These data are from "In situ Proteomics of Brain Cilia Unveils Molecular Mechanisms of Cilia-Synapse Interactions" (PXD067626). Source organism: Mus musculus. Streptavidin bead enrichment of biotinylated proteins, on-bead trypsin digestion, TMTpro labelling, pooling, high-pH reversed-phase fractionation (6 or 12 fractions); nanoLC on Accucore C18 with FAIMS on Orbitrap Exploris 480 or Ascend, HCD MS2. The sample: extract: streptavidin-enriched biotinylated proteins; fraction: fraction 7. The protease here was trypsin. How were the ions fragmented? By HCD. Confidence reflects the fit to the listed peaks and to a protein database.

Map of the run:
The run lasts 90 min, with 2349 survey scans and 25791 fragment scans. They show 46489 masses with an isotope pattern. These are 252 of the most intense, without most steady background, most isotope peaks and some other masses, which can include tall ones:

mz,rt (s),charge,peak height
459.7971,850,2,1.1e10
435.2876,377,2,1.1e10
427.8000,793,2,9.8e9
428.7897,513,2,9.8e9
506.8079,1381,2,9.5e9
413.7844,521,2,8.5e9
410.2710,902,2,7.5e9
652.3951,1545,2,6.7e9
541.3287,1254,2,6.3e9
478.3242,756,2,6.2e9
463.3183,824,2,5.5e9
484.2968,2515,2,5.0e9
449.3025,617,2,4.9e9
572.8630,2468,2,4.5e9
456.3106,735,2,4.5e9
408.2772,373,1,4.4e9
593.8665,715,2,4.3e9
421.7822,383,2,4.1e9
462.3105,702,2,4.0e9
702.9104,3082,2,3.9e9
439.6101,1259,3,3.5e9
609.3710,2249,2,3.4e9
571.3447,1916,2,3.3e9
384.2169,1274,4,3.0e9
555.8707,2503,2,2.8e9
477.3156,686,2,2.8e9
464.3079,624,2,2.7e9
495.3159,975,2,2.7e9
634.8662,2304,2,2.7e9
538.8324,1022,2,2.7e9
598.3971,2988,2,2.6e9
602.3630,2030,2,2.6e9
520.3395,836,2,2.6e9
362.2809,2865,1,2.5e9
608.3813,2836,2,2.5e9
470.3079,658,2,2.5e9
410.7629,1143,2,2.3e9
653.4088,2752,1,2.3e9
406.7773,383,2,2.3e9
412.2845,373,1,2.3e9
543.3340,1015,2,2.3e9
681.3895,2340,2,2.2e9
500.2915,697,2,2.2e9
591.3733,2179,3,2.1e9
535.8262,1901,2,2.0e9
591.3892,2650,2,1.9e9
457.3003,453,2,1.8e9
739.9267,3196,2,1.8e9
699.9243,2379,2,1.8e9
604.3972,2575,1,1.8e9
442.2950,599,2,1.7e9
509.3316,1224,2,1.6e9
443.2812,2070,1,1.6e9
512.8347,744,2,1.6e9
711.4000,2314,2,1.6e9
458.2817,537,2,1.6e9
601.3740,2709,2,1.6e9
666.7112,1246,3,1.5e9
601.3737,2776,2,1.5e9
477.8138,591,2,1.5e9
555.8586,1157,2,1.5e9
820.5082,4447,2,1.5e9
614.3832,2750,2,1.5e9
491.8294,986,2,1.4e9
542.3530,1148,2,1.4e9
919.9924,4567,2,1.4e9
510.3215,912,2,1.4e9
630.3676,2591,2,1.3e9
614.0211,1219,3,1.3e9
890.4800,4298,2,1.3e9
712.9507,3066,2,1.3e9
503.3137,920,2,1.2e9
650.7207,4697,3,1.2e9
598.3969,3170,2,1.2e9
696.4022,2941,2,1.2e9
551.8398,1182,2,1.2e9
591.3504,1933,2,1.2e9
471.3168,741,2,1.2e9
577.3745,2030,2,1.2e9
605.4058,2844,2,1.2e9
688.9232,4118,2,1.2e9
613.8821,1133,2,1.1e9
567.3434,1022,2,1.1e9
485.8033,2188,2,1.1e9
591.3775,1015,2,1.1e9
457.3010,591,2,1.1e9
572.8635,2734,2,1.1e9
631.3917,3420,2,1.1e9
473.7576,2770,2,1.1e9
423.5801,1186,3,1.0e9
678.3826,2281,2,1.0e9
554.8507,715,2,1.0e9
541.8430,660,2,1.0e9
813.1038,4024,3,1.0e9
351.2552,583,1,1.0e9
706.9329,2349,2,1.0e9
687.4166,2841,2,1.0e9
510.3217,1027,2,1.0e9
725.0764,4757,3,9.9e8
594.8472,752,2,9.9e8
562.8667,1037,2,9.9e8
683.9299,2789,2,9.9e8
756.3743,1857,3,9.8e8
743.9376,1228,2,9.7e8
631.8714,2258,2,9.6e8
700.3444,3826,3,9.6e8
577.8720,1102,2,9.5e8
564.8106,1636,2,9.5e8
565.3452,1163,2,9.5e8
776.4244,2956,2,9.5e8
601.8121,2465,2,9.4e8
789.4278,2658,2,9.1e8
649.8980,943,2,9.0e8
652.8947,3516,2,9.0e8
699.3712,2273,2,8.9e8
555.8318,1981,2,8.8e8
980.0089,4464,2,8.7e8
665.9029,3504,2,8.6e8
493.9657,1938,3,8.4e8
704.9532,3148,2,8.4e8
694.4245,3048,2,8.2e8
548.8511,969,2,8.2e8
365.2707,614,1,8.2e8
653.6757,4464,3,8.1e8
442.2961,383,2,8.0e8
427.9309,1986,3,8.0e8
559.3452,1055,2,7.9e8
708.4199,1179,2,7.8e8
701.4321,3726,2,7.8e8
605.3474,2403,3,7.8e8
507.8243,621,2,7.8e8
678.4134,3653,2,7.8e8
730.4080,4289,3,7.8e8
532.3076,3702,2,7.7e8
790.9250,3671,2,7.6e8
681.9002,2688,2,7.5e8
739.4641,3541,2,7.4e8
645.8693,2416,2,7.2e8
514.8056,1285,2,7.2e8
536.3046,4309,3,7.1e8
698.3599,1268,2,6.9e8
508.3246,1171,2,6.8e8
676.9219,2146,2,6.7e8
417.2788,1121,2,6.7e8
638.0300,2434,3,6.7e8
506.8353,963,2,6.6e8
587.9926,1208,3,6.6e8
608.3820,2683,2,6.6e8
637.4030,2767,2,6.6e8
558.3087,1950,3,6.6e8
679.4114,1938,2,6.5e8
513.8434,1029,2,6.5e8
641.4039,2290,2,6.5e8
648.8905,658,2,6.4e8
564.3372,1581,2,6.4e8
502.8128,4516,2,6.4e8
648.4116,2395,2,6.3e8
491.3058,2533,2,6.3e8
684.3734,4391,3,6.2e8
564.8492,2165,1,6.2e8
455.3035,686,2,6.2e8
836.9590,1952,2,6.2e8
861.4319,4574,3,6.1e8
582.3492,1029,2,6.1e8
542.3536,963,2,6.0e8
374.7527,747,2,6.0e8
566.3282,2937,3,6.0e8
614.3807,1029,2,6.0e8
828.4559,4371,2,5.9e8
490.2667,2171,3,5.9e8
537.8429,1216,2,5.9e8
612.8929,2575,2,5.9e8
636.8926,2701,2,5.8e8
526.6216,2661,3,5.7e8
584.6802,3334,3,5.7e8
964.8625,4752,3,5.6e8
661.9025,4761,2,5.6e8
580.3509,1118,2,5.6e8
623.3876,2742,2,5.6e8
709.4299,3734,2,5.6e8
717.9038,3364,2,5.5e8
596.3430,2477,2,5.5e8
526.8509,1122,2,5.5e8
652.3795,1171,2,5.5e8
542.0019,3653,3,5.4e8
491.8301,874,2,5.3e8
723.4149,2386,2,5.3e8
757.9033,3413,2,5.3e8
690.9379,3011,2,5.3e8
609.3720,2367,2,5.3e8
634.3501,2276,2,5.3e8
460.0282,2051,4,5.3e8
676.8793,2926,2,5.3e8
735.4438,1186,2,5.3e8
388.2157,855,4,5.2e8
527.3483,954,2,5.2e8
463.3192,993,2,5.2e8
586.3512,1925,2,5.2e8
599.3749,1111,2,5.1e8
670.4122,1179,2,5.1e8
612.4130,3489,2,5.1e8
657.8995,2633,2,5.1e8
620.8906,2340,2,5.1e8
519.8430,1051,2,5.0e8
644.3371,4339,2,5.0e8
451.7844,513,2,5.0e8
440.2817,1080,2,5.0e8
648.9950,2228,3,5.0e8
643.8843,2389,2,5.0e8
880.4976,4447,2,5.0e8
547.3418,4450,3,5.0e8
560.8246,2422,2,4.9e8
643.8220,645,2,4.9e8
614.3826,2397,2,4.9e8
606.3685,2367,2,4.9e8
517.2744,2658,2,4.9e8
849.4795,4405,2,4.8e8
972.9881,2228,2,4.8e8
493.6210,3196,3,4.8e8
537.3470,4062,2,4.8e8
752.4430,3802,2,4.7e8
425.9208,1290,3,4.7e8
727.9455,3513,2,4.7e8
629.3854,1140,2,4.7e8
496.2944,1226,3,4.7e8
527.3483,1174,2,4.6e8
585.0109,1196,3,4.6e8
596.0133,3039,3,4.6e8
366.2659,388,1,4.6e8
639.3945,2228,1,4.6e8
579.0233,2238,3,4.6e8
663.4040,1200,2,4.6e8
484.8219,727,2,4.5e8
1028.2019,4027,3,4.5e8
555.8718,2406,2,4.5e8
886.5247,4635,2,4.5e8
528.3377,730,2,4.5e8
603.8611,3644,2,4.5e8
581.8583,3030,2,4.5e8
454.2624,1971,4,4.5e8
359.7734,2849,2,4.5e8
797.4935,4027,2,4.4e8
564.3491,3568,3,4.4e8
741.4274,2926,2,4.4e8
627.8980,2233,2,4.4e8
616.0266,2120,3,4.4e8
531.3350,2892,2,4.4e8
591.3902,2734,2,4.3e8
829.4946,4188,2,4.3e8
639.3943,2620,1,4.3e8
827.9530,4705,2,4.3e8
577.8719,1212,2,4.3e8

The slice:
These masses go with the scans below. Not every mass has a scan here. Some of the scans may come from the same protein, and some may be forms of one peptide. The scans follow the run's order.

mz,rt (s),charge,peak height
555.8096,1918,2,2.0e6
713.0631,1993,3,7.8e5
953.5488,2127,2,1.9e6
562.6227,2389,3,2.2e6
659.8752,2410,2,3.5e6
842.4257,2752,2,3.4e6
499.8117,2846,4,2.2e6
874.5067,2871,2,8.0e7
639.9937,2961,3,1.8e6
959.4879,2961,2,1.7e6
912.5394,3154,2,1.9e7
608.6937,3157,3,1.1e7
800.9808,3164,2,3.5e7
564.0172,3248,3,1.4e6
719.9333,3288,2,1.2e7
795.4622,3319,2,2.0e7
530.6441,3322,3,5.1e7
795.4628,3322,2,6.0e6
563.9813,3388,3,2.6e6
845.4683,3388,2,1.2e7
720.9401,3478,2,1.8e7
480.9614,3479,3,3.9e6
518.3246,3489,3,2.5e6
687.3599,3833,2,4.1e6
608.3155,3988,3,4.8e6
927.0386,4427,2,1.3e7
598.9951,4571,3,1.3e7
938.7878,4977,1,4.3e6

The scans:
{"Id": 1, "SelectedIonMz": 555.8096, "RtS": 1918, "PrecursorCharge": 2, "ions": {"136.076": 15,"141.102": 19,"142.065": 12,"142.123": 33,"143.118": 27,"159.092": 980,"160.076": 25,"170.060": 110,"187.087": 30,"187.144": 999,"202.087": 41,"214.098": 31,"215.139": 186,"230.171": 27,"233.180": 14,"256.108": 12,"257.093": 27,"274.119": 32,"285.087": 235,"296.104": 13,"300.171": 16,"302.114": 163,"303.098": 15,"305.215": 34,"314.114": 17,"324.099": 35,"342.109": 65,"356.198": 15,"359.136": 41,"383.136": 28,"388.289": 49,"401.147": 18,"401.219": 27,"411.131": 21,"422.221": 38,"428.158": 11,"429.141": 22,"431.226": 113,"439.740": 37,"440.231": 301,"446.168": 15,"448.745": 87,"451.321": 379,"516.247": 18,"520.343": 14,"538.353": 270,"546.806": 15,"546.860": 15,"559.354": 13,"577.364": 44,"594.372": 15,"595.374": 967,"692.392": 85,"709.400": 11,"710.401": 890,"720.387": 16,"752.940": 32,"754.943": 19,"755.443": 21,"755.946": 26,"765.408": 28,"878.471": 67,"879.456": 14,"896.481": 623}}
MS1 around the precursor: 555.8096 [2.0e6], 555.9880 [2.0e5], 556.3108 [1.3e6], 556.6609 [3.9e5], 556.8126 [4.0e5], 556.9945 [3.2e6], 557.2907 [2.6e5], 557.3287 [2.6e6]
Ions assigned: y1 +K(+304.21) = 451.321, y2 +S = 538.353, y3 +G = 595.374, y4 +D = 710.401, y5 +W = 896.481, y5++ = 448.745, b2 +TI = 215.139, b3 +W = 401.219, b4 +D = 516.247, y2-H2O = 520.343, y3-H2O = 577.364, y4-H2O = 692.392, y5-H2O = 878.471, y5-NH3 = 879.456, y5-H2O++ = 439.740, y5-NH3++ = 440.231, a2 = 187.144, precursor-H2O++ = 546.806, int. WD-CO = 274.119, int. IW = 300.171, int. WD = 302.114, int. WDG = 359.136, int. WDGS = 446.168, immonium W = 159.092, cleaved tag = 305.215
Rank 1: TIWDGSK(+304.21)
Est. probability: 98%

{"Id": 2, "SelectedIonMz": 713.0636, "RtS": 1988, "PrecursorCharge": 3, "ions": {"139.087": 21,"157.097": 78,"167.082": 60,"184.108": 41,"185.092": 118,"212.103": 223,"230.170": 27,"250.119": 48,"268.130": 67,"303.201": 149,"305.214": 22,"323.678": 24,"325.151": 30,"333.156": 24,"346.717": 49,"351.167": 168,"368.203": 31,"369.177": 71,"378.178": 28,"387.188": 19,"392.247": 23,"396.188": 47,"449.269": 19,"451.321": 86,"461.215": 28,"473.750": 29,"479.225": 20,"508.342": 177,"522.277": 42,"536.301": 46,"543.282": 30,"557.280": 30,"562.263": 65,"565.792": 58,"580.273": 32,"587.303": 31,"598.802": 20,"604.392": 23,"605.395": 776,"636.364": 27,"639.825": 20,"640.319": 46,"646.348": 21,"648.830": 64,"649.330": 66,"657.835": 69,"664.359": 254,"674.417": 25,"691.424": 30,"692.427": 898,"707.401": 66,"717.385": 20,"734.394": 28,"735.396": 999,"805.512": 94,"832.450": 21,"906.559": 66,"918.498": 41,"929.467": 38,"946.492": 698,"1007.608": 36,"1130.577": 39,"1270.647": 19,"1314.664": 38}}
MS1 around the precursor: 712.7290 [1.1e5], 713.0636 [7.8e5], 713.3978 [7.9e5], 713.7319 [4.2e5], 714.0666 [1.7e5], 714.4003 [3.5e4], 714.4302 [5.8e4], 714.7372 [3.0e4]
Ions assigned: y1 +K(+304.21) = 451.321, y2 +G = 508.342, y3 +P = 605.395, y3++ = 303.201, y4 +S = 692.427, y4++ = 346.717, y5 +I = 805.512, y6 +T = 906.559, y7 +T = 1007.608, b1 +(+304.21)-S = 392.247, b2 +G = 449.269, b3 +S = 536.301, b4 +Q = 664.359, b5 +A = 735.396, b6 +P = 832.450, b7 +N = 946.492, b9 +PS = 1130.577, y4-H2O = 674.417, b4-H2O = 646.348, b5-H2O = 717.385, b7-NH3 = 929.467, b11-H2O = 1314.664, a4 = 636.364, a5 = 707.401, a7 = 918.498, int. PS-CO = 157.097, int. PS-H2O = 167.082, int. PN-CO = 184.108, int. PS = 185.092, int. PN = 212.103, int. PSTT = 387.188, int. PNPS = 396.188, int. PSTTIS = 587.303, cleaved tag = 305.214
Rank 1: (+304.21)-SGSQAPNPSTTISPGK(+304.21)
Est. probability: 99%

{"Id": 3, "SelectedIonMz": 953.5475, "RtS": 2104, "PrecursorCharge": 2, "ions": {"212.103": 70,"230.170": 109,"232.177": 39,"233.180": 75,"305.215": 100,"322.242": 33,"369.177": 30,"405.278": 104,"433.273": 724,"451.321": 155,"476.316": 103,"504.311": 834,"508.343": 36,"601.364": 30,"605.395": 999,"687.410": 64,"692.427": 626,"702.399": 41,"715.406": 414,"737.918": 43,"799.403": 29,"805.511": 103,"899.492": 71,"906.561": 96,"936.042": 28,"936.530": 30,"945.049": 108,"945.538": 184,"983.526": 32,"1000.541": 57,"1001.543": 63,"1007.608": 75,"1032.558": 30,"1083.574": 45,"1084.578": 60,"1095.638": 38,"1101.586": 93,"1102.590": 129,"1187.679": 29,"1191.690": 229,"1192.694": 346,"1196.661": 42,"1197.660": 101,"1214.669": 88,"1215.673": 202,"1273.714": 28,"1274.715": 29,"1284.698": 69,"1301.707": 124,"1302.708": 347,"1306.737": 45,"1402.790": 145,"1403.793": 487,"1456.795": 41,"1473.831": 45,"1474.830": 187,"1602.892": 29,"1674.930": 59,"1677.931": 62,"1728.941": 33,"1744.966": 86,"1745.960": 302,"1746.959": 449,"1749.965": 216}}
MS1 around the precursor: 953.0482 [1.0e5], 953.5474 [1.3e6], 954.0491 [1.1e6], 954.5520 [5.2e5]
Relative to scan 2, the neutral mass is about 231.09 Da lighter. Recurring here: that scan's y1, y2, y3, y4, y5, y6 and y7. Shifted by that mass: that scan's b4 to 433.273 (b1 here), b5 to 504.311 (b2 here), b6 to 601.364 (b3 here), b7 to 715.406 (b4 here), b9 to 899.492 (b6 here).
Ions assigned: y1 +K(+304.21) = 451.321, y2 +G = 508.343, y3 +P = 605.395, y4 +S = 692.427, y5 +I = 805.511, y6 +T = 906.561, y7 +T = 1007.608, y9 +PS = 1191.690, y11 +PN = 1402.790, y12 +A = 1473.831, b1 +(+304.21)-Q = 433.273, b2 +A = 504.311, b3 +P = 601.364, b4 +N = 715.406, b6 +PS = 899.492, b7 +T = 1000.541, b8 +T = 1101.586, b9 +I = 1214.669, b10 +S = 1301.707, y12-NH3 = 1456.795, b8-H2O = 1083.574, b9-H2O = 1196.661, a1 = 405.278, a2 = 476.316, a4 = 687.410, a10 = 1273.714, int. PN = 212.103, cleaved tag = 305.215, b7 isotope = 1001.543, b8-H2O isotope = 1084.578, a10 isotope = 1274.715
Rank 1: (+304.21)-QAPNPSTTISPGK(+304.21)
Est. probability: 99%

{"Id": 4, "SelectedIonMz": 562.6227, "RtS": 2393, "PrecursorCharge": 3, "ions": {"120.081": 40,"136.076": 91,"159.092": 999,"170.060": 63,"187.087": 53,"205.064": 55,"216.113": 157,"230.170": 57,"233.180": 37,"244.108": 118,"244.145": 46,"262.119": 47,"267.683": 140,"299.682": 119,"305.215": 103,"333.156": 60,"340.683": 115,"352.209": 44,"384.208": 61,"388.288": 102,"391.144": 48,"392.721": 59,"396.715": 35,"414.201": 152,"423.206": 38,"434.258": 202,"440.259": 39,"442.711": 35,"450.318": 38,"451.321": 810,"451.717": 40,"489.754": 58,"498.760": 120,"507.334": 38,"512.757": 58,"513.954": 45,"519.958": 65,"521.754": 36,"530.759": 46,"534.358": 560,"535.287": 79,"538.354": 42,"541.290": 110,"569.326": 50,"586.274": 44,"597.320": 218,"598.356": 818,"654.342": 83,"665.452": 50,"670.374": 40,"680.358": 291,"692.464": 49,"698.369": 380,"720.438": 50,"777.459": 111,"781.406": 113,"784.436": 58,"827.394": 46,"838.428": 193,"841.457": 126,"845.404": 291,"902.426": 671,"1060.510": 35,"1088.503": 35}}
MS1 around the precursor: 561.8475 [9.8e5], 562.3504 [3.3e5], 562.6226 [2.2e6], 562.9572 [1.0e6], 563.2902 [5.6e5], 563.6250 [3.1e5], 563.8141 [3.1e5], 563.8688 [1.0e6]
Ions assigned: y1 +K(+304.21) = 451.321, y2 +M(+15.99) = 598.356, y2++ = 299.682, y3 +W = 784.436, y3++ = 392.721, y4 +G = 841.457, b1 +(+304.21)-E = 434.258, b2 +Y = 597.320, b3 +T = 698.369, b4 +M(+15.99) = 845.404, b5 +G = 902.426, b6 +W = 1088.503, y2-CH4SO = 534.358, y2-CH4SO++ = 267.683, y3-CH4SO = 720.438, y3-NH3++ = 384.208, y4-CH4SO = 777.459, b3-H2O = 680.358, b4-CH4SO = 781.406, b4-H2O = 827.394, b5-CH4SO = 838.428, a2 = 569.326, a3 = 670.374, a6 = 1060.510, precursor-CH4SO+++ = 541.290, int. M(+15.99)G = 205.064, int. GW-CO = 216.113, int. GW = 244.108, int. M(+15.99)GW = 391.144, immonium Y = 136.076, immonium W = 159.092, cleaved tag = 305.215
Rank 1: (+304.21)-EYTM(+15.99)GWM(+15.99)K(+304.21)
Est. probability: 99%

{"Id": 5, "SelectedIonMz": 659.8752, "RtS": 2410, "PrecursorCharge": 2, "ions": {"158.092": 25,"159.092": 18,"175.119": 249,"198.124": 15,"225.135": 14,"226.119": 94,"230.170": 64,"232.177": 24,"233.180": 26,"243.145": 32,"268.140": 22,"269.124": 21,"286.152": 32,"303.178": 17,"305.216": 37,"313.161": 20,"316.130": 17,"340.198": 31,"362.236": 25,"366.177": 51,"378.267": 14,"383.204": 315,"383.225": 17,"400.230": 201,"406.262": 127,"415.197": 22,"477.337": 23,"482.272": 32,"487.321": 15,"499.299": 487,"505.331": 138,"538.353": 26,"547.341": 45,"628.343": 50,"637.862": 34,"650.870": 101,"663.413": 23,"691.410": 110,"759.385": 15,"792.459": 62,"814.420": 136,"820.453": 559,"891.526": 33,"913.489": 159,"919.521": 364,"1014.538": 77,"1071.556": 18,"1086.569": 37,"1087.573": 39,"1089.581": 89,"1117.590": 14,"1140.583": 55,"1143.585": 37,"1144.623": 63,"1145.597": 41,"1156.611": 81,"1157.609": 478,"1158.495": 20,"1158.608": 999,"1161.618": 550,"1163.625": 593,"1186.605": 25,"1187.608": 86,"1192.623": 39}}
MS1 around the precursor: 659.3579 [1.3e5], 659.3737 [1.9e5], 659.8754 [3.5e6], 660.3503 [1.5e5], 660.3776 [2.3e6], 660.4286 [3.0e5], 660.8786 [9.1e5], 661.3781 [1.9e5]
Ions assigned: y1 +R = 175.119, y2 +Q = 303.178, y3 +P = 400.230, y4 +V = 499.299, y5 +E = 628.343, y6 +W = 814.420, y7 +V = 913.489, b1 +(+304.21)-T = 406.262, b2 +V = 505.331, b3 +W = 691.410, b4 +E = 820.453, b5 +V = 919.521, b7 +PQ = 1144.623, y1-NH3 = 158.092, y2-NH3 = 286.152, y3-NH3 = 383.204, y4-NH3 = 482.272, b2-H2O = 487.321, a1 = 378.267, a2 = 477.337, a3 = 663.413, a4 = 792.459, a5 = 891.526, precursor-H2O++ = 650.870, int. PQ-CO = 198.124, int. PQ = 226.119, int. WE = 316.130, int. VWE = 415.197, immonium W = 159.092, cleaved tag = 305.216
Rank 1: (+304.21)-TVWEVPQR
Est. probability: 99%

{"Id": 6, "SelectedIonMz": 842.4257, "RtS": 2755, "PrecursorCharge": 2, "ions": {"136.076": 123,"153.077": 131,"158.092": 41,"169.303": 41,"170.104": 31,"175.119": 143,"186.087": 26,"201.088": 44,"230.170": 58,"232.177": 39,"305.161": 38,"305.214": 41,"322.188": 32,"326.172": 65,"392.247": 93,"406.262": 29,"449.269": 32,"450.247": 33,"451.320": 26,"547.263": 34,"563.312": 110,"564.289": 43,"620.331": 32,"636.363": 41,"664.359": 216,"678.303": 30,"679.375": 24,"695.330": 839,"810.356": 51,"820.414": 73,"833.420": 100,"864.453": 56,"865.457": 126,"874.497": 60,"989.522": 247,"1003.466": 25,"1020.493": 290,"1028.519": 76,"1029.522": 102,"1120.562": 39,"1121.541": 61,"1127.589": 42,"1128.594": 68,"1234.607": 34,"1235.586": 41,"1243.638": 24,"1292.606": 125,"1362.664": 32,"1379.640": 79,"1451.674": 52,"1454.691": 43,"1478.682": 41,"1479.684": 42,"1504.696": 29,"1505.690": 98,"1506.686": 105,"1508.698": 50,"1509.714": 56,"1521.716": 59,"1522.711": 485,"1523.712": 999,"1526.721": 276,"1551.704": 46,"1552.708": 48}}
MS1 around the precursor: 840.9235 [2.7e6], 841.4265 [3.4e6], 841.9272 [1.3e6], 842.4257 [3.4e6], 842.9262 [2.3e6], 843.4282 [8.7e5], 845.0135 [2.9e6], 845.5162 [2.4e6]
Ions assigned: y1 +R = 175.119, y2 +F = 322.188, y3 +Q = 450.247, y4 +N = 564.289, y5 +M = 695.330, y6 +D = 810.356, y8 +PL = 1020.493, y9 +T = 1121.541, y10 +N = 1235.586, y11 +G = 1292.606, b1 +(+304.21)-S = 392.247, b2 +G = 449.269, b3 +N = 563.312, b4 +T = 664.359, b6 +PL = 874.497, b7 +D = 989.522, b8 +M = 1120.562, b9 +N = 1234.607, b10 +Q = 1362.664, y1-NH3 = 158.092, y2-NH3 = 305.161, y4-NH3 = 547.263, y5-NH3 = 678.303, y8-NH3 = 1003.466, a4 = 636.363, precursor-H2O++ = 833.420, int. PLD = 326.172, cleaved tag = 305.214
Rank 1: (+304.21)-SGNTPLDMNQFR
Est. probability: 99%

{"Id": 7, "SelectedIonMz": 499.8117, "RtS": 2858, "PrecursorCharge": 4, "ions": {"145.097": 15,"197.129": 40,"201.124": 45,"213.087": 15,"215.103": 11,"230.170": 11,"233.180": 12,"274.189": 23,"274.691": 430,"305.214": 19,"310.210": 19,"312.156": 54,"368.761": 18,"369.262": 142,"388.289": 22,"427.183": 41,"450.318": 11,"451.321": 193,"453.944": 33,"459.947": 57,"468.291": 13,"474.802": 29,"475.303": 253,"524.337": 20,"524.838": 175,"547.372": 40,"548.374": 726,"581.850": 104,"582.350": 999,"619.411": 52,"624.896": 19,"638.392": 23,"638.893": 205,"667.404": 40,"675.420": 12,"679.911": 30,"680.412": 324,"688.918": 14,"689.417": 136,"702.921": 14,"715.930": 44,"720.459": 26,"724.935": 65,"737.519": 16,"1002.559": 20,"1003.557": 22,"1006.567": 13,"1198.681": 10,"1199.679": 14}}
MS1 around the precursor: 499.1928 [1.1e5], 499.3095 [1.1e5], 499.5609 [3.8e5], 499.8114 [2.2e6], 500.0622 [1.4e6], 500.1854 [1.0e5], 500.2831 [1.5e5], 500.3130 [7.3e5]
Ions assigned: y1 +K(+304.21) = 451.321, y2 +P = 548.374, y2++ = 274.691, y3 +A = 619.411, y3++ = 310.210, y4 +T = 720.459, b1 +(+304.21)-K(+304.21) = 737.519, b1++ = 369.262, b3++ +PD = 475.303, b4++ +V = 524.838, b5++ +D = 582.350, b6++ +I = 638.893, b7++ +T = 689.417, b8++ +A = 724.935, b7-H2O++ = 680.412, b8-H2O++ = 715.930, int. PD = 213.087, int. DV = 215.103, int. PDV = 312.156, int. PDVD = 427.183, cleaved tag = 305.214
Rank 1: (+304.21)-K(+304.21)PDVDITAPK(+304.21)
Est. probability: 99%

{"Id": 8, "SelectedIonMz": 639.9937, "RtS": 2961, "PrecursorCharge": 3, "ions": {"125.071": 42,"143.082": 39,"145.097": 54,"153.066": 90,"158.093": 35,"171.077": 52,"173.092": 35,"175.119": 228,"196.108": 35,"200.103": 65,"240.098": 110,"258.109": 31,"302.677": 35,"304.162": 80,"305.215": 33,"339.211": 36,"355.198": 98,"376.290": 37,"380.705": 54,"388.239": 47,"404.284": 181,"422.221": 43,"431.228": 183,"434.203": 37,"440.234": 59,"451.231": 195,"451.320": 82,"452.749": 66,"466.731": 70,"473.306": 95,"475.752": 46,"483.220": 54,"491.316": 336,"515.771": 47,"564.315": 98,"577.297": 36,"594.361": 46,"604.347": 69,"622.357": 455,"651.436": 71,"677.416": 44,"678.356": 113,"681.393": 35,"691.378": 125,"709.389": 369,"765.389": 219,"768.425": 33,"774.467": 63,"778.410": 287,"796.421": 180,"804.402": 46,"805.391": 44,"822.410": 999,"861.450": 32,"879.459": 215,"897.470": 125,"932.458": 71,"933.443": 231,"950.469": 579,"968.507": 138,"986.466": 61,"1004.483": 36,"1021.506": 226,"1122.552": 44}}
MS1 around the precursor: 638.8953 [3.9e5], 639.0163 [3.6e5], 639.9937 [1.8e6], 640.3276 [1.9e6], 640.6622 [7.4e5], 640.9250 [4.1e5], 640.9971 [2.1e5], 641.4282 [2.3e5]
Ions assigned: y1 +R = 175.119, y2 +E = 304.162, y3 +F = 451.231, y4 +I = 564.315, y5 +N = 678.356, y6 +S = 765.389, y7 +G = 822.410, y8 +Q = 950.469, y9 +A = 1021.506, y10 +T = 1122.552, b1 +(+304.21)-V = 404.284, b2 +S = 491.316, b3 +M = 622.357, b4 +S = 709.389, b5 +S = 796.421, b6 +T = 897.470, b7 +A = 968.507, y1-NH3 = 158.093, y3-NH3 = 434.203, y7-H2O = 804.402, y7-NH3 = 805.391, y8-H2O = 932.458, y8-NH3 = 933.443, y8-H2O++ = 466.731, y9-NH3 = 1004.483, b2-H2O = 473.306, b3-H2O = 604.347, b4-H2O = 691.378, b5-H2O = 778.410, b6-H2O = 879.459, a1 = 376.290, a3 = 594.361, a4 = 681.393, a5 = 768.425, int. TA-CO = 145.097, int. TA = 173.092, int. AQ = 200.103, cleaved tag = 305.215
Rank 1: (+304.21)-VSMSSTAQGSNIFER
Est. probability: 99%

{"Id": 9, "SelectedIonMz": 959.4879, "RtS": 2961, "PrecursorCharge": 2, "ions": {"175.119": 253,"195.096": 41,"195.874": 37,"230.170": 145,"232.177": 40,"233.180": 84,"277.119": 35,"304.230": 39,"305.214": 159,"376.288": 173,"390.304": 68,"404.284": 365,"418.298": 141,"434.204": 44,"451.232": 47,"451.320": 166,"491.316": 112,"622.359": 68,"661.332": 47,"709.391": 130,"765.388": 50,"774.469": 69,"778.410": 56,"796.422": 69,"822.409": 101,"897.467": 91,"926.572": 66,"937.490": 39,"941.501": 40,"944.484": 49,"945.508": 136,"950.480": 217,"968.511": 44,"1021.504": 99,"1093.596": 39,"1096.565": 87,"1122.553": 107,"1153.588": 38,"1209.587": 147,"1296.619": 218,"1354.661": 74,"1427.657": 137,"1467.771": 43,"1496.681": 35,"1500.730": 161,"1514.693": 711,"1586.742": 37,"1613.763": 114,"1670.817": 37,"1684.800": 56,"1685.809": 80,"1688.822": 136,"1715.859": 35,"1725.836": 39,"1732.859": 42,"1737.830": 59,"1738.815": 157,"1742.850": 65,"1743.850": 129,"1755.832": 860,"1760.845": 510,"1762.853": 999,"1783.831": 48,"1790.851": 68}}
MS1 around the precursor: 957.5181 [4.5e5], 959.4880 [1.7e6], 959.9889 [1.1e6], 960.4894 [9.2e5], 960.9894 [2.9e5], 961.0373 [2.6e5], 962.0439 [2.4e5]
Same neutral mass as scan 8, at another charge and at about the same time. The peaks in common include that scan's b7, y1, y3, y6, y7, y8, y9 and y10.
Ions assigned: y1 +R = 175.119, y3 +FE = 451.232, y6 +SNI = 765.388, y7 +G = 822.409, y8 +Q = 950.480, y9 +A = 1021.504, y10 +T = 1122.553, y11 +S = 1209.587, y12 +S = 1296.619, y13 +M = 1427.657, y14 +S = 1514.693, b1 +(+304.21)-V = 404.284, b2 +S = 491.316, b3 +M = 622.359, b4 +S = 709.391, b5 +S = 796.422, b6 +T = 897.467, b7 +A = 968.511, b8 +Q = 1096.565, b9 +G = 1153.588, b11 +SN = 1354.661, b14 +IFE = 1743.850, y3-NH3 = 434.204, y5-NH3 = 661.332, y14-H2O = 1496.681, b5-H2O = 778.410, b14-H2O = 1725.836, a1 = 376.288, a14 = 1715.859, int. FE = 277.119, cleaved tag = 305.214
Rank 1: (+304.21)-VSMSSTAQGSNIFER
Est. probability: 99%

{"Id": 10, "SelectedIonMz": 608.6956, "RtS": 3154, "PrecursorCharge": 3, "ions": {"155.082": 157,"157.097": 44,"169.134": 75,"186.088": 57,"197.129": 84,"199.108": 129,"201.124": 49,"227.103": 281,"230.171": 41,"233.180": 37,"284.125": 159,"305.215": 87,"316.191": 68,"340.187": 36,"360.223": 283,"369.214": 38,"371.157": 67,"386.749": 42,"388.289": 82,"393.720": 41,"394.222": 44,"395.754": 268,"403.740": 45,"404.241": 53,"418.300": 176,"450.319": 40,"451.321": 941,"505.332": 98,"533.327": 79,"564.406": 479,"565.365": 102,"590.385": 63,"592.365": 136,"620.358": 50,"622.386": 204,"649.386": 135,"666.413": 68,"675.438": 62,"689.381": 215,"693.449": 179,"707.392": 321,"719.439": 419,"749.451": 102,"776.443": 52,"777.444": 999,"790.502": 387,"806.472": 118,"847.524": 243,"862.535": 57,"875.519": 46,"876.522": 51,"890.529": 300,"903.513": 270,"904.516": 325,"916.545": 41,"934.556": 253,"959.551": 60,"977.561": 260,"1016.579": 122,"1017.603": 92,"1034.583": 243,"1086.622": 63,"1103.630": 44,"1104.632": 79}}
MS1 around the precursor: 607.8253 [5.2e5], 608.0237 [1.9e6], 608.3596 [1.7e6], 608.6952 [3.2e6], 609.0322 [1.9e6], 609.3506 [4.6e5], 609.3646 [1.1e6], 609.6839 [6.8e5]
Ions assigned: y1 +K(+304.21) = 451.321, y2 +I = 564.406, y3 +E = 693.449, y4 +P = 790.502, y4++ = 395.754, y5 +G = 847.524, y6 +S = 934.556, b1 +(+304.21)-L = 418.300, b2 +S = 505.332, b3 +S = 592.365, b4 +G = 649.386, b5 +Q = 777.444, b6 +I = 890.529, b7 +S = 977.561, b8 +G = 1034.583, y3-H2O = 675.438, y4-H2O++ = 386.749, y6-H2O = 916.545, b7-H2O = 959.551, b8-H2O = 1016.579, a5 = 749.451, a6 = 862.535, int. GP = 155.082, int. GQ = 186.088, int. PE-CO = 199.108, int. IS = 201.124, int. PE = 227.103, int. GPE = 284.125, int. PEI = 340.187, int. SGPE = 371.157, cleaved tag = 305.215
Rank 1: (+304.21)-LSSGQISGPEIK(+304.21)
Est. probability: 99%

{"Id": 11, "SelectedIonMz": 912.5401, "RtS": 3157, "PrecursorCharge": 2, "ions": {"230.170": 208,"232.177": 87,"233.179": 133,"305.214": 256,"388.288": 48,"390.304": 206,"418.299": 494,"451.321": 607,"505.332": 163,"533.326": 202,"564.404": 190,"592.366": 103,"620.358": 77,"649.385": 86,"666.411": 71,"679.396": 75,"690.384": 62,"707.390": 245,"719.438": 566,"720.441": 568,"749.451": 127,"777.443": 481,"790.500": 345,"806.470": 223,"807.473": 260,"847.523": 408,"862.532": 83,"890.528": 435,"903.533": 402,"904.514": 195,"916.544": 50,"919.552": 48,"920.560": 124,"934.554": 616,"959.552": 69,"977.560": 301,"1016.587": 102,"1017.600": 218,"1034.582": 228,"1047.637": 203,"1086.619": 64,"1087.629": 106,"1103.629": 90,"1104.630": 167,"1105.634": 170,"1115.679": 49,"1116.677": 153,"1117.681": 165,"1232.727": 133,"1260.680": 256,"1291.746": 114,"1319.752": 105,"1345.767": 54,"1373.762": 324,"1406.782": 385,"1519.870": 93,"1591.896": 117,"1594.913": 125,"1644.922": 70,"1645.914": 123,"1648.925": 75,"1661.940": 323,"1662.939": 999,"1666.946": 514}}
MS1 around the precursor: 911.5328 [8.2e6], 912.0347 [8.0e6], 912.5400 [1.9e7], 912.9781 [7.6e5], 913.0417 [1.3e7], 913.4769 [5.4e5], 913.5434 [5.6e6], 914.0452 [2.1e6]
Same neutral mass as scan 10, in a different charge state and at about the same time. Recurring here: that scan's b6, b7, b8, y1, y2, y4, y5 and y6.
Ions assigned: y1 +K(+304.21) = 451.321, y2 +I = 564.404, y4 +PE = 790.500, y5 +G = 847.523, y6 +S = 934.554, y7 +I = 1047.637, y9 +GQ = 1232.727, y10 +S = 1319.752, y11 +S = 1406.782, b1 +(+304.21)-L = 418.299, b2 +S = 505.332, b3 +S = 592.366, b4 +G = 649.385, b5 +Q = 777.443, b6 +I = 890.528, b7 +S = 977.560, b8 +G = 1034.582, b10 +PE = 1260.680, b11 +I = 1373.762, y6-H2O = 916.544, b7-H2O = 959.552, a1 = 390.304, a5 = 749.451, a6 = 862.532, a11 = 1345.767, precursor-H2O++ = 903.533, cleaved tag = 305.214
Rank 1: (+304.21)-LSSGQISGPEIK(+304.21)
Est. probability: 99%

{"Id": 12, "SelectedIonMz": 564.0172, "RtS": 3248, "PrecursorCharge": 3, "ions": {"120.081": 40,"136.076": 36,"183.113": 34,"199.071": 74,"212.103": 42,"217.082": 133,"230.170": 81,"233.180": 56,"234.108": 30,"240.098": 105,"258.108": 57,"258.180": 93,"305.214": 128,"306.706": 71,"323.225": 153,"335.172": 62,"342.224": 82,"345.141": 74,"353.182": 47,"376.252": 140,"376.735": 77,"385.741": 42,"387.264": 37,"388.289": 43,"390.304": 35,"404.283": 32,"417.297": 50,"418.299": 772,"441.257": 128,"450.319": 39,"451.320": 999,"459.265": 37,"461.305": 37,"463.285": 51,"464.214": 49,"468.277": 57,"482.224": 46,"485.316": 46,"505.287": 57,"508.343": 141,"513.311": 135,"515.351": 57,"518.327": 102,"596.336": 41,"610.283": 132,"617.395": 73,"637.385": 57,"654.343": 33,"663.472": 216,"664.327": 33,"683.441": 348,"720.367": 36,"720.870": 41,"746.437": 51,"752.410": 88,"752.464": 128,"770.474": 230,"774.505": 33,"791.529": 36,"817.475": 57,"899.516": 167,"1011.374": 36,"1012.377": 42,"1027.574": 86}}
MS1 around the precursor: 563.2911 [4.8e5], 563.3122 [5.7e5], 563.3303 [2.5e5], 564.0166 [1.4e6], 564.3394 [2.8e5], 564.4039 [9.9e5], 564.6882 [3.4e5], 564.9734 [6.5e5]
Ions assigned: y1 +K(+304.21) = 451.320, y3 +VI = 663.472, y4 +Q = 791.529, b1 +(+304.21)-L = 418.299, b2 +P = 515.351, b4 +PA = 683.441, b5 +S = 770.474, b6 +E = 899.516, b7 +Q = 1027.574, y4-NH3 = 774.505, b5-H2O = 752.464, a1 = 390.304, int. SE-H2O = 199.071, int. SE = 217.082, int. EQ-H2O = 240.098, int. EQ = 258.108, int. SEQ = 345.141, int. PPAS = 353.182, int. PPASE = 482.224, int. PPASEQ = 610.283, cleaved tag = 305.214
Rank 1: (+304.21)-LPPASEQVIK(+304.21)
Est. probability: 99%

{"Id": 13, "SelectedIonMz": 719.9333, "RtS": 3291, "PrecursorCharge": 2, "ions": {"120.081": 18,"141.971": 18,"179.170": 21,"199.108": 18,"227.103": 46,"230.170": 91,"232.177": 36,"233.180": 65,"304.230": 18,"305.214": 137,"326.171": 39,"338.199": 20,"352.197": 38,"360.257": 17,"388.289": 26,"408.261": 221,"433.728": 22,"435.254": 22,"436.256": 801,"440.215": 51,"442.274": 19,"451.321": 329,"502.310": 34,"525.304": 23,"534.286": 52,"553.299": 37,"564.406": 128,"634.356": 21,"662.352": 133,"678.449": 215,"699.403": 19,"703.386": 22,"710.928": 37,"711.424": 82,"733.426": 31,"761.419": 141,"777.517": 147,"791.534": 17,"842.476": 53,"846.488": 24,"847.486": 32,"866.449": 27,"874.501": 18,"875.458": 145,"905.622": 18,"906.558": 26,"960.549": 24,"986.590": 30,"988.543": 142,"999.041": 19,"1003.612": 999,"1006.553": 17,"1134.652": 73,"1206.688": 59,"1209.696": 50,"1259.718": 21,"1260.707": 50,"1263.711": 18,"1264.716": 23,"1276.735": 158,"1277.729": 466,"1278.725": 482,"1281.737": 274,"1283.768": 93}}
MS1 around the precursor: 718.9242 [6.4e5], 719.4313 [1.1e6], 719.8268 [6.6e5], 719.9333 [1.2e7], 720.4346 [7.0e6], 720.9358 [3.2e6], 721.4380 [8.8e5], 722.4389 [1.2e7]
Ions assigned: y1 +K(+304.21) = 451.321, y2 +I = 564.406, y3 +N = 678.449, y4 +V = 777.517, y5 +E = 906.558, y6 +P = 1003.612, y6++ = 502.310, b1 +(+304.21)-M = 436.256, b3 +PE = 662.352, b4 +V = 761.419, b5 +N = 875.458, b6 +I = 988.543, y6-NH3 = 986.590, a1 = 408.261, a3 = 634.356, a4 = 733.426, a6 = 960.549, precursor-H2O++ = 710.928, precursor-NH3++ = 711.424, int. PE-CO = 199.108, int. PE = 227.103, int. PEV = 326.171, int. PEVN = 440.215, int. PEVNI = 553.299, cleaved tag = 305.214
Rank 1: (+304.21)-MPEVNIK(+304.21)
Est. probability: 99%

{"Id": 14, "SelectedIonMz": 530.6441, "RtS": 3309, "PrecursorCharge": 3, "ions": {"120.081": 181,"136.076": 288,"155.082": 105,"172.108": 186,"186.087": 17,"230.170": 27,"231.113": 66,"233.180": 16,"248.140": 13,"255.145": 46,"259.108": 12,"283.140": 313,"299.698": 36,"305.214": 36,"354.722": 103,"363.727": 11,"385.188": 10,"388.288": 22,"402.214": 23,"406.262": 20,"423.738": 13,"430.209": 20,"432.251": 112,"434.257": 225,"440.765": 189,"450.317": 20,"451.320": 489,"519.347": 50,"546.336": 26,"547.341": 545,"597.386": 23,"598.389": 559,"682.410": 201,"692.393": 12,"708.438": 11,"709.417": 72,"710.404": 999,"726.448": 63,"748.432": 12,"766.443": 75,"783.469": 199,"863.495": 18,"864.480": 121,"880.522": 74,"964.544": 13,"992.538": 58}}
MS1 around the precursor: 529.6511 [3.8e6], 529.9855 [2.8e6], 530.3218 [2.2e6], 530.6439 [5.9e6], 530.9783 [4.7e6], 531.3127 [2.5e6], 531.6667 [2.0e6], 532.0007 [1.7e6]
Ions assigned: y1 +K(+304.21) = 451.320, y2 +F = 598.389, y2++ = 299.698, y3 +Q = 726.448, y3++ = 363.727, y4 +G = 783.469, y5 +P = 880.522, y5++ = 440.765, b1 +(+304.21)-E = 434.257, b2 +L = 547.341, b3 +Y = 710.404, b5 +PG = 864.480, b6 +Q = 992.538, y3-H2O = 708.438, y3-NH3 = 709.417, y4-NH3 = 766.443, y5-NH3 = 863.495, y5-NH3++ = 432.251, b3-H2O = 692.393, a1 = 406.262, a2 = 519.347, a3 = 682.410, a6 = 964.544, int. PG = 155.082, int. GQ = 186.087, int. PGQ = 283.140, int. PGQF = 430.209, immonium F = 120.081, immonium Y = 136.076, cleaved tag = 305.214
Rank 1: (+304.21)-ELYPGQFK(+304.21)
Est. probability: 99%

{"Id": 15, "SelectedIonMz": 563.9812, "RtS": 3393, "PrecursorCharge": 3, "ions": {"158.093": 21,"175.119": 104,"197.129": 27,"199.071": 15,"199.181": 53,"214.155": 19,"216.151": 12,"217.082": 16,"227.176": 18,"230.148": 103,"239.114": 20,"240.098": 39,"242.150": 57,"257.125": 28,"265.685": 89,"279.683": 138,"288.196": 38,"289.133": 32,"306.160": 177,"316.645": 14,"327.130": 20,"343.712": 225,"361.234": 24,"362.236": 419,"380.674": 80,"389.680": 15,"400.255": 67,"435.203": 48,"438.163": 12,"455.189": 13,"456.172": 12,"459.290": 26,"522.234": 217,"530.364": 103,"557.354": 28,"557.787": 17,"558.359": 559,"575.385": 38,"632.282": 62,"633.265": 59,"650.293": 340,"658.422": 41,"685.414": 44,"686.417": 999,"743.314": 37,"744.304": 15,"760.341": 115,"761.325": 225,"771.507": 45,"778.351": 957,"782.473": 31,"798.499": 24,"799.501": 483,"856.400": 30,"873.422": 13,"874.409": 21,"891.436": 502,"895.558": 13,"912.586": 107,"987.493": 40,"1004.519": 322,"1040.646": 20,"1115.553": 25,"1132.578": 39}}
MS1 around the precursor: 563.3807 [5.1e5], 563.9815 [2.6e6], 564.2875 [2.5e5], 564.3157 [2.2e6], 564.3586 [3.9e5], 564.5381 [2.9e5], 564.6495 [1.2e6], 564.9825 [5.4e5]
Ions assigned: y1 +R = 175.119, y2 +M = 306.160, y3 +E = 435.203, y4 +S = 522.234, y5 +Q = 650.293, y6 +Q = 778.351, y6++ = 389.680, y7 +I = 891.436, y8 +L = 1004.519, y9 +Q = 1132.578, b1 +(+304.21)-G = 362.236, b2 +P = 459.290, b3 +V = 558.359, b4 +Q = 686.417, b5 +L = 799.501, b6 +I = 912.586, b7 +Q = 1040.646, y1-NH3 = 158.093, y2-NH3 = 289.133, y5-H2O = 632.282, y5-NH3 = 633.265, y5-H2O++ = 316.645, y6-H2O = 760.341, y6-NH3 = 761.325, y6-H2O++ = 380.674, y7-H2O = 873.422, y7-NH3 = 874.409, y8-NH3 = 987.493, y9-NH3 = 1115.553, y9-H2O++ = 557.787, b5-NH3 = 782.473, b6-NH3 = 895.558, a3 = 530.364, a4 = 658.422, a5 = 771.507, int. PV = 197.129, int. SE-H2O = 199.071, int. LI-CO = 199.181, int. QL-CO = 214.155, int. SE = 217.082, int. LI = 227.176, int. QL = 242.150, int. QQ = 257.125
Rank 1: (+304.21)-GPVQLIQQSEMR
Est. probability: 99%

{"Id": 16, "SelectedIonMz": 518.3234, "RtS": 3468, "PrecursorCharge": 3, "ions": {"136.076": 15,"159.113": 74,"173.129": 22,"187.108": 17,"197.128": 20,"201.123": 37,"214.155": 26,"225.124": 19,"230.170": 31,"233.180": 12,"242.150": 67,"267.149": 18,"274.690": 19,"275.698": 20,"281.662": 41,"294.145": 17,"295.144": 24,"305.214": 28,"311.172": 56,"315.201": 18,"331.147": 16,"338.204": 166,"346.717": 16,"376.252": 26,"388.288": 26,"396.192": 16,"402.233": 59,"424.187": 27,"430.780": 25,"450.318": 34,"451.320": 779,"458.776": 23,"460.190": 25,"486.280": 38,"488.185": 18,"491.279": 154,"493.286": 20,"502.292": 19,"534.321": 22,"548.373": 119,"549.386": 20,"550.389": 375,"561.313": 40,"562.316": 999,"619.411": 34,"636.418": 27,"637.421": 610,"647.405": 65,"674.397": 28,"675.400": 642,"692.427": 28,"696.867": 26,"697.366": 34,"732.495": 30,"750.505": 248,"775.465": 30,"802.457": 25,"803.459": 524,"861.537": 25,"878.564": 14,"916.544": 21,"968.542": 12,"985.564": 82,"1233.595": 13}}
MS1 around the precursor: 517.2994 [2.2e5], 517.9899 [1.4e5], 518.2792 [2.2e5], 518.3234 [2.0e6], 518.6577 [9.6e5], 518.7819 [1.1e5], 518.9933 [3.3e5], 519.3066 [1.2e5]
Ions assigned: y1 +K(+304.21) = 451.320, y2 +V = 550.389, y2++ = 275.698, y3 +S = 637.421, y4 +L = 750.505, y5 +Q = 878.564, b1 +(+304.21)-A = 376.252, b2 +D = 491.279, b3 +A = 562.316, b4 +L = 675.400, b5 +Q = 803.459, b6 +L = 916.544, y3-H2O = 619.411, y4-H2O = 732.495, y5-NH3 = 861.537, y5-H2O++ = 430.780, b7-H2O = 985.564, a3 = 534.321, a4 = 647.405, a5 = 775.465, int. SV-CO = 159.113, int. LS-CO = 173.129, int. SV = 187.108, int. LS = 201.123, int. LQ-CO = 214.155, int. LQ = 242.150, cleaved tag = 305.214
Rank 1: (+304.21)-ADALQLSVK(+304.21)
Est. probability: 99%

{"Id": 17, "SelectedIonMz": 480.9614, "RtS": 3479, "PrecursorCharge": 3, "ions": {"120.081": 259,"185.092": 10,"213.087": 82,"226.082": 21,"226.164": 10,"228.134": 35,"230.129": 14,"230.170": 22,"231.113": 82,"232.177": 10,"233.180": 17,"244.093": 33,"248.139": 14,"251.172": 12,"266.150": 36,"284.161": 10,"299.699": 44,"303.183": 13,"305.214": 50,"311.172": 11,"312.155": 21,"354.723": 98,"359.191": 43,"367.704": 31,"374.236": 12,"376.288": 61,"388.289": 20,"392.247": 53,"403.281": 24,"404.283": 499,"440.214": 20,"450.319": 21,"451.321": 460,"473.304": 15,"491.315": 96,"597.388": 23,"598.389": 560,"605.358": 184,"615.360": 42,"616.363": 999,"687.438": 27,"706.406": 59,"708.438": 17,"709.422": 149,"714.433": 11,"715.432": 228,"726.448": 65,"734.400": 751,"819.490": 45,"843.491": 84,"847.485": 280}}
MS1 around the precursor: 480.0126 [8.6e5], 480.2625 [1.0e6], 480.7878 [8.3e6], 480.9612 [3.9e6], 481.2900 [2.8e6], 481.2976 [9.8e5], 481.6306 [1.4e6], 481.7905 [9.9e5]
Ions assigned: y1 +K(+304.21) = 451.321, y1++ = 226.164, y2 +F = 598.389, y2++ = 299.699, y3 +Q = 726.448, b1 +(+304.21)-V = 404.283, b3 +PD = 616.363, b4 +V = 715.432, b5 +Q = 843.491, y3-H2O = 708.438, y3-NH3 = 709.422, a1 = 376.288, a4 = 687.438, int. PD-CO = 185.092, int. PD = 213.087, int. VQ = 228.134, int. PDV = 312.155, int. PDVQ = 440.214, immonium F = 120.081, cleaved tag = 305.214
Rank 1: (+304.21)-VPDVQFK(+304.21)
Est. probability: 99%

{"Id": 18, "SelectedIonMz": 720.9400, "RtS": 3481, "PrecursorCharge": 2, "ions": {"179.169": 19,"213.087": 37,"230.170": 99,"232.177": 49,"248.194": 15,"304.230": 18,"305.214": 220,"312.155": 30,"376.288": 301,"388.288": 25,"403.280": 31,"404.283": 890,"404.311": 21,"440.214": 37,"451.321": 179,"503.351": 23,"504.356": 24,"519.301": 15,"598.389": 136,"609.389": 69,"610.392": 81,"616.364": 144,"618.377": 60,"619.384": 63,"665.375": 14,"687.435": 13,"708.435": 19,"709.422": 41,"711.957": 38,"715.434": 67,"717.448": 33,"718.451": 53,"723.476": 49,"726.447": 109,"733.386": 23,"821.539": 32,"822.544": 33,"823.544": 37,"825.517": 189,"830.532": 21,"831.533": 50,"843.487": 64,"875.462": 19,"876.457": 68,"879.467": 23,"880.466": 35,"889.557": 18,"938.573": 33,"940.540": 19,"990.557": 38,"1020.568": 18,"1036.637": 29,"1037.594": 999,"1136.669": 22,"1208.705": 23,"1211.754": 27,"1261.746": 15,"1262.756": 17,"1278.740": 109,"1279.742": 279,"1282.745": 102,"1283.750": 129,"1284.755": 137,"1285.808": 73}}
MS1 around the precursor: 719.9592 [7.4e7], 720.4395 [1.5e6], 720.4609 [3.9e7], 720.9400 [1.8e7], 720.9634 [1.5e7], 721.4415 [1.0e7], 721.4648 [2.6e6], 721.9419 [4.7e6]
Same neutral mass as scan 17, at another charge and at about the same time. Shared peaks include scan 17's b1, b3, b4, b5, y1, y2 and y3.
Ions assigned: y1 +K(+304.21) = 451.321, y2 +F = 598.389, y3 +Q = 726.447, y4 +V = 825.517, y5 +D = 940.540, y6 +P = 1037.594, y6++ = 519.301, b1 +(+304.21)-V = 404.283, b3 +PD = 616.364, b4 +V = 715.434, b5 +Q = 843.487, b6 +F = 990.557, y3-H2O = 708.435, y3-NH3 = 709.422, y6-NH3 = 1020.568, a1 = 376.288, a4 = 687.435, int. PD = 213.087, int. PDV = 312.155, int. PDVQ = 440.214, cleaved tag = 305.214
Rank 1: (+304.21)-VPDVQFK(+304.21)
Est. probability: 99%
Probable co-eluting peptide: (+304.21)-VVDVIGTK(+304.21), charge 2, m/z 719.96; its peaks: b2 = 503.351, y3 = 609.389, b3 = 618.377, b4 = 717.448, y5 = 821.539, b5 = 830.532

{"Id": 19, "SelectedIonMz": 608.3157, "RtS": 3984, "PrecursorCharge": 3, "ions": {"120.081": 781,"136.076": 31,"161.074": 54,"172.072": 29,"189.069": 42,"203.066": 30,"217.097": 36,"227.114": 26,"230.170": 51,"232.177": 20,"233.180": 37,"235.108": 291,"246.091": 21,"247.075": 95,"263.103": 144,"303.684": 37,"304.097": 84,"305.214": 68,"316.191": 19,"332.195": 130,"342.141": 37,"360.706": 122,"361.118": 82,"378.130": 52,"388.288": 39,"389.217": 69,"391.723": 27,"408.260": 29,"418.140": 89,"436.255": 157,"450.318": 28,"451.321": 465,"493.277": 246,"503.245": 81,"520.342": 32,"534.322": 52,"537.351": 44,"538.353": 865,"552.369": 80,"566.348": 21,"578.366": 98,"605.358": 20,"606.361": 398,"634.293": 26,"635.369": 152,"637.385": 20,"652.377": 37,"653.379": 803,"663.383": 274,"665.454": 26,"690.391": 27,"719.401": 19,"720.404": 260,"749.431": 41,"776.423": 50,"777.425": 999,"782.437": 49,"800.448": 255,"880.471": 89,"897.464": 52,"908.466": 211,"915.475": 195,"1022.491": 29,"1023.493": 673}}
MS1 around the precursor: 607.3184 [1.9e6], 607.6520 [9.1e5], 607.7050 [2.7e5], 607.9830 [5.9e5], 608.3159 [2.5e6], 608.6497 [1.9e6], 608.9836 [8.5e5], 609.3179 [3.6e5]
Ions assigned: y1 +K(+304.21) = 451.321, y2 +S = 538.353, y3 +D = 653.379, y4 +F = 800.448, y5 +D = 915.475, b1 +(+304.21)-M = 436.255, b2 +G = 493.277, b3 +L = 606.361, b4 +G = 663.383, b5 +G = 720.404, b6 +G = 777.425, b7 +M = 908.466, b8 +D = 1023.493, y2-H2O = 520.342, y3-H2O = 635.369, y4-H2O = 782.437, y4-H2O++ = 391.723, y5-H2O = 897.464, a1 = 408.260, a3 = 578.366, a6 = 749.431, a7 = 880.471, int. GM-CO = 161.074, int. GGG = 172.072, int. GM = 189.069, int. DS = 203.066, int. DF-CO = 235.108, int. GGM = 246.091, int. MD = 247.075, int. DF = 263.103, int. GMD = 304.097, int. GGMD = 361.118, int. DFD = 378.130, immonium F = 120.081, cleaved tag = 305.214
Rank 1: (+304.21)-MGLGGGMDFDSK(+304.21)
Est. probability: 99%

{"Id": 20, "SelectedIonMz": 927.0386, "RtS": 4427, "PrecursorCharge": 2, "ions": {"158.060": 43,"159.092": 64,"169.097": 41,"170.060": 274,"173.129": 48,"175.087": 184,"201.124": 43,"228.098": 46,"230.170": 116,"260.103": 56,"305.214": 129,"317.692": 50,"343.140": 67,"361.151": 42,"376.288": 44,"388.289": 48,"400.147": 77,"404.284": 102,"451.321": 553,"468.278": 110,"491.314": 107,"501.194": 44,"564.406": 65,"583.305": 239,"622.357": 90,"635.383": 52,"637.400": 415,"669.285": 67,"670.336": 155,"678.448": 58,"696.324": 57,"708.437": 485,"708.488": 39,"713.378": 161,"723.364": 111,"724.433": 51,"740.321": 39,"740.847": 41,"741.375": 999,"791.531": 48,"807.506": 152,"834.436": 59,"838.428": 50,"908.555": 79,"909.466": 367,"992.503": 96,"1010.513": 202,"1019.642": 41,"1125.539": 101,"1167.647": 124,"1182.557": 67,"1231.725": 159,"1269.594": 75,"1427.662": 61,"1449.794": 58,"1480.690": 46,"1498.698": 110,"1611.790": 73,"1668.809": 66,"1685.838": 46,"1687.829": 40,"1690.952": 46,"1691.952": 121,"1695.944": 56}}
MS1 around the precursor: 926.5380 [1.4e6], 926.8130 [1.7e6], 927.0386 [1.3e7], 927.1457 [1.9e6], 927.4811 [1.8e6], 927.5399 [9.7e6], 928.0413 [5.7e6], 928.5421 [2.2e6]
Ions assigned: y1 +K(+304.21) = 451.321, y2 +L = 564.406, y3 +N = 678.448, y4 +L = 791.531, y6 +VE = 1019.642, y8 +PD = 1231.725, y10 +SM = 1449.794, b1 +(+304.21)-V = 404.284, b2 +S = 491.314, b3 +M = 622.357, b5 +PD = 834.436, a1 = 376.288, cleaved tag = 305.214
Rank 1: (+304.21)-VSMPDVELNLK(+304.21)
Est. probability: 99%

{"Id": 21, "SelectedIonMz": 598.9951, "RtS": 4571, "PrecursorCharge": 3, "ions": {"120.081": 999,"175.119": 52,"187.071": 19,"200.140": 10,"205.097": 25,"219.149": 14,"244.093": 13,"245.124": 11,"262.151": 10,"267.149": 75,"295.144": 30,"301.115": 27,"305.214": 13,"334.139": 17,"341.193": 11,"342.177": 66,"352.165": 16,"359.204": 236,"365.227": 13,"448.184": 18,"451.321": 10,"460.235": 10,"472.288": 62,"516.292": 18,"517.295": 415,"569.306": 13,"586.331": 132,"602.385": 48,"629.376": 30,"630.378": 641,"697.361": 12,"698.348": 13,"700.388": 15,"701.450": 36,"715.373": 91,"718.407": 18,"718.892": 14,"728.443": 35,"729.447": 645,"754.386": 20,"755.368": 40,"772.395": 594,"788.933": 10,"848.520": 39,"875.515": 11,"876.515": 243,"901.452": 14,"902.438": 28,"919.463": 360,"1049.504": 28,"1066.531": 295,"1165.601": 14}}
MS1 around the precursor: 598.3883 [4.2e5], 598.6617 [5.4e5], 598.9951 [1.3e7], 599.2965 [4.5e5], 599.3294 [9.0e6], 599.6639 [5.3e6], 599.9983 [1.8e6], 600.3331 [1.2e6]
Ions assigned: y1 +R = 175.119, y2 +S = 262.151, y3 +P = 359.204, y4 +L = 472.288, y5 +N = 586.331, y6 +E = 715.373, y7 +G = 772.395, y8 +F = 919.463, y8++ = 460.235, y9 +F = 1066.531, y10 +V = 1165.601, y12++ +DI = 697.361, b2 +(+304.21)-PD = 517.295, b3 +I = 630.378, b4 +V = 729.447, b5 +F = 876.515, y2-NH3 = 245.124, y3-H2O = 341.193, y3-NH3 = 342.177, y5-NH3 = 569.306, y6-NH3 = 698.348, y7-H2O = 754.386, y7-NH3 = 755.368, y8-H2O = 901.452, y8-NH3 = 902.438, y9-NH3 = 1049.504, a3 = 602.385, a4 = 701.450, a5 = 848.520, int. GE = 187.071, int. FG = 205.097, int. EN = 244.093, int. FF-CO = 267.149, int. FF = 295.144, int. GEN = 301.115, int. FGE = 334.139, int. FFG = 352.165, int. FGEN = 448.184, immonium F = 120.081, cleaved tag = 305.214
Rank 1: (+304.21)-PDIVFFGENLPSR
Est. probability: 99%

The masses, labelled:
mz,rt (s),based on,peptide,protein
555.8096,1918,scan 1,TIWDGSK(+304.21),Cap2
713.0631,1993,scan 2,(+304.21)-SGSQAPNPSTTISPGK(+304.21),Sirt2
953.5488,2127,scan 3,(+304.21)-QAPNPSTTISPGK(+304.21),Sirt2
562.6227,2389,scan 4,(+304.21)-EYTM(+15.99)GWM(+15.99)K(+304.21),Sirt2
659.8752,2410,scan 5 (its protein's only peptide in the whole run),(+304.21)-TVWEVPQR,Mapk11 (rests on one peptide)
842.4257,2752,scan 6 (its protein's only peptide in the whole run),(+304.21)-SGNTPLDMNQFR,Crot (rests on one peptide)
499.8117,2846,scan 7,(+304.21)-K(+304.21)PDVDITAPK(+304.21),Ahnak
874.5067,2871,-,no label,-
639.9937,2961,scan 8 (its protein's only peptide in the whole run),(+304.21)-VSMSSTAQGSNIFER,Sdc4 (rests on one peptide)
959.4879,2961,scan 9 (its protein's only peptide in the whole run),(+304.21)-VSMSSTAQGSNIFER,Sdc4 (rests on one peptide)
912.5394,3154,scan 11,(+304.21)-LSSGQISGPEIK(+304.21),Ahnak
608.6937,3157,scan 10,(+304.21)-LSSGQISGPEIK(+304.21),Ahnak
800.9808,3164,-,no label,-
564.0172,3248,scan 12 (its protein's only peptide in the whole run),(+304.21)-LPPASEQVIK(+304.21),Mtss2 (rests on one peptide)
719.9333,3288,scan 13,(+304.21)-MPEVNIK(+304.21),Ahnak
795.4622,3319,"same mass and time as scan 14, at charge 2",(+304.21)-ELYPGQFK(+304.21),Sirt2
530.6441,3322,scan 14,(+304.21)-ELYPGQFK(+304.21),Sirt2
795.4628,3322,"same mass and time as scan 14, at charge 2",(+304.21)-ELYPGQFK(+304.21),Sirt2
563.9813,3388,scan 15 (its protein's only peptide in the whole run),(+304.21)-GPVQLIQQSEMR,Kctd16 (rests on one peptide)
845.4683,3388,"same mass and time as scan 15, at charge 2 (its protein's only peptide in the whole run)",(+304.21)-GPVQLIQQSEMR,Kctd16 (rests on one peptide)
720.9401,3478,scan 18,(+304.21)-VPDVQFK(+304.21),Ahnak
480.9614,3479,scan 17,(+304.21)-VPDVQFK(+304.21),Ahnak
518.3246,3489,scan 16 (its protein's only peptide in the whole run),(+304.21)-ADALQLSVK(+304.21),Jmjd6 (rests on one peptide)
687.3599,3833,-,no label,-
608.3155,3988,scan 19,(+304.21)-MGLGGGMDFDSK(+304.21),Sirt2
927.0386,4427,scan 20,(+304.21)-VSMPDVELNLK(+304.21),Ahnak
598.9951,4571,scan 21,(+304.21)-PDIVFFGENLPSR,Sirt2
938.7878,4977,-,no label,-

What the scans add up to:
- Scans 2, 3, 4, 14, 19 and 21: 6 peptides of NAD-dependent protein deacetylase sirtuin-2 (Sirt2, Q8VDQ8). These scans cover residues 137-144, 203-210, 230-242, 301-312 and 356-371 of its 389 residues.
- Scans 7, 10, 11, 13, 17, 18 and 20: 5 peptides of AHNAK nucleoprotein (Ahnak, E9Q616). These scans cover residues 2937-2943, 3103-3112, 3143-3153, 4287-4293 and 5286-5297 of its 5656 residues.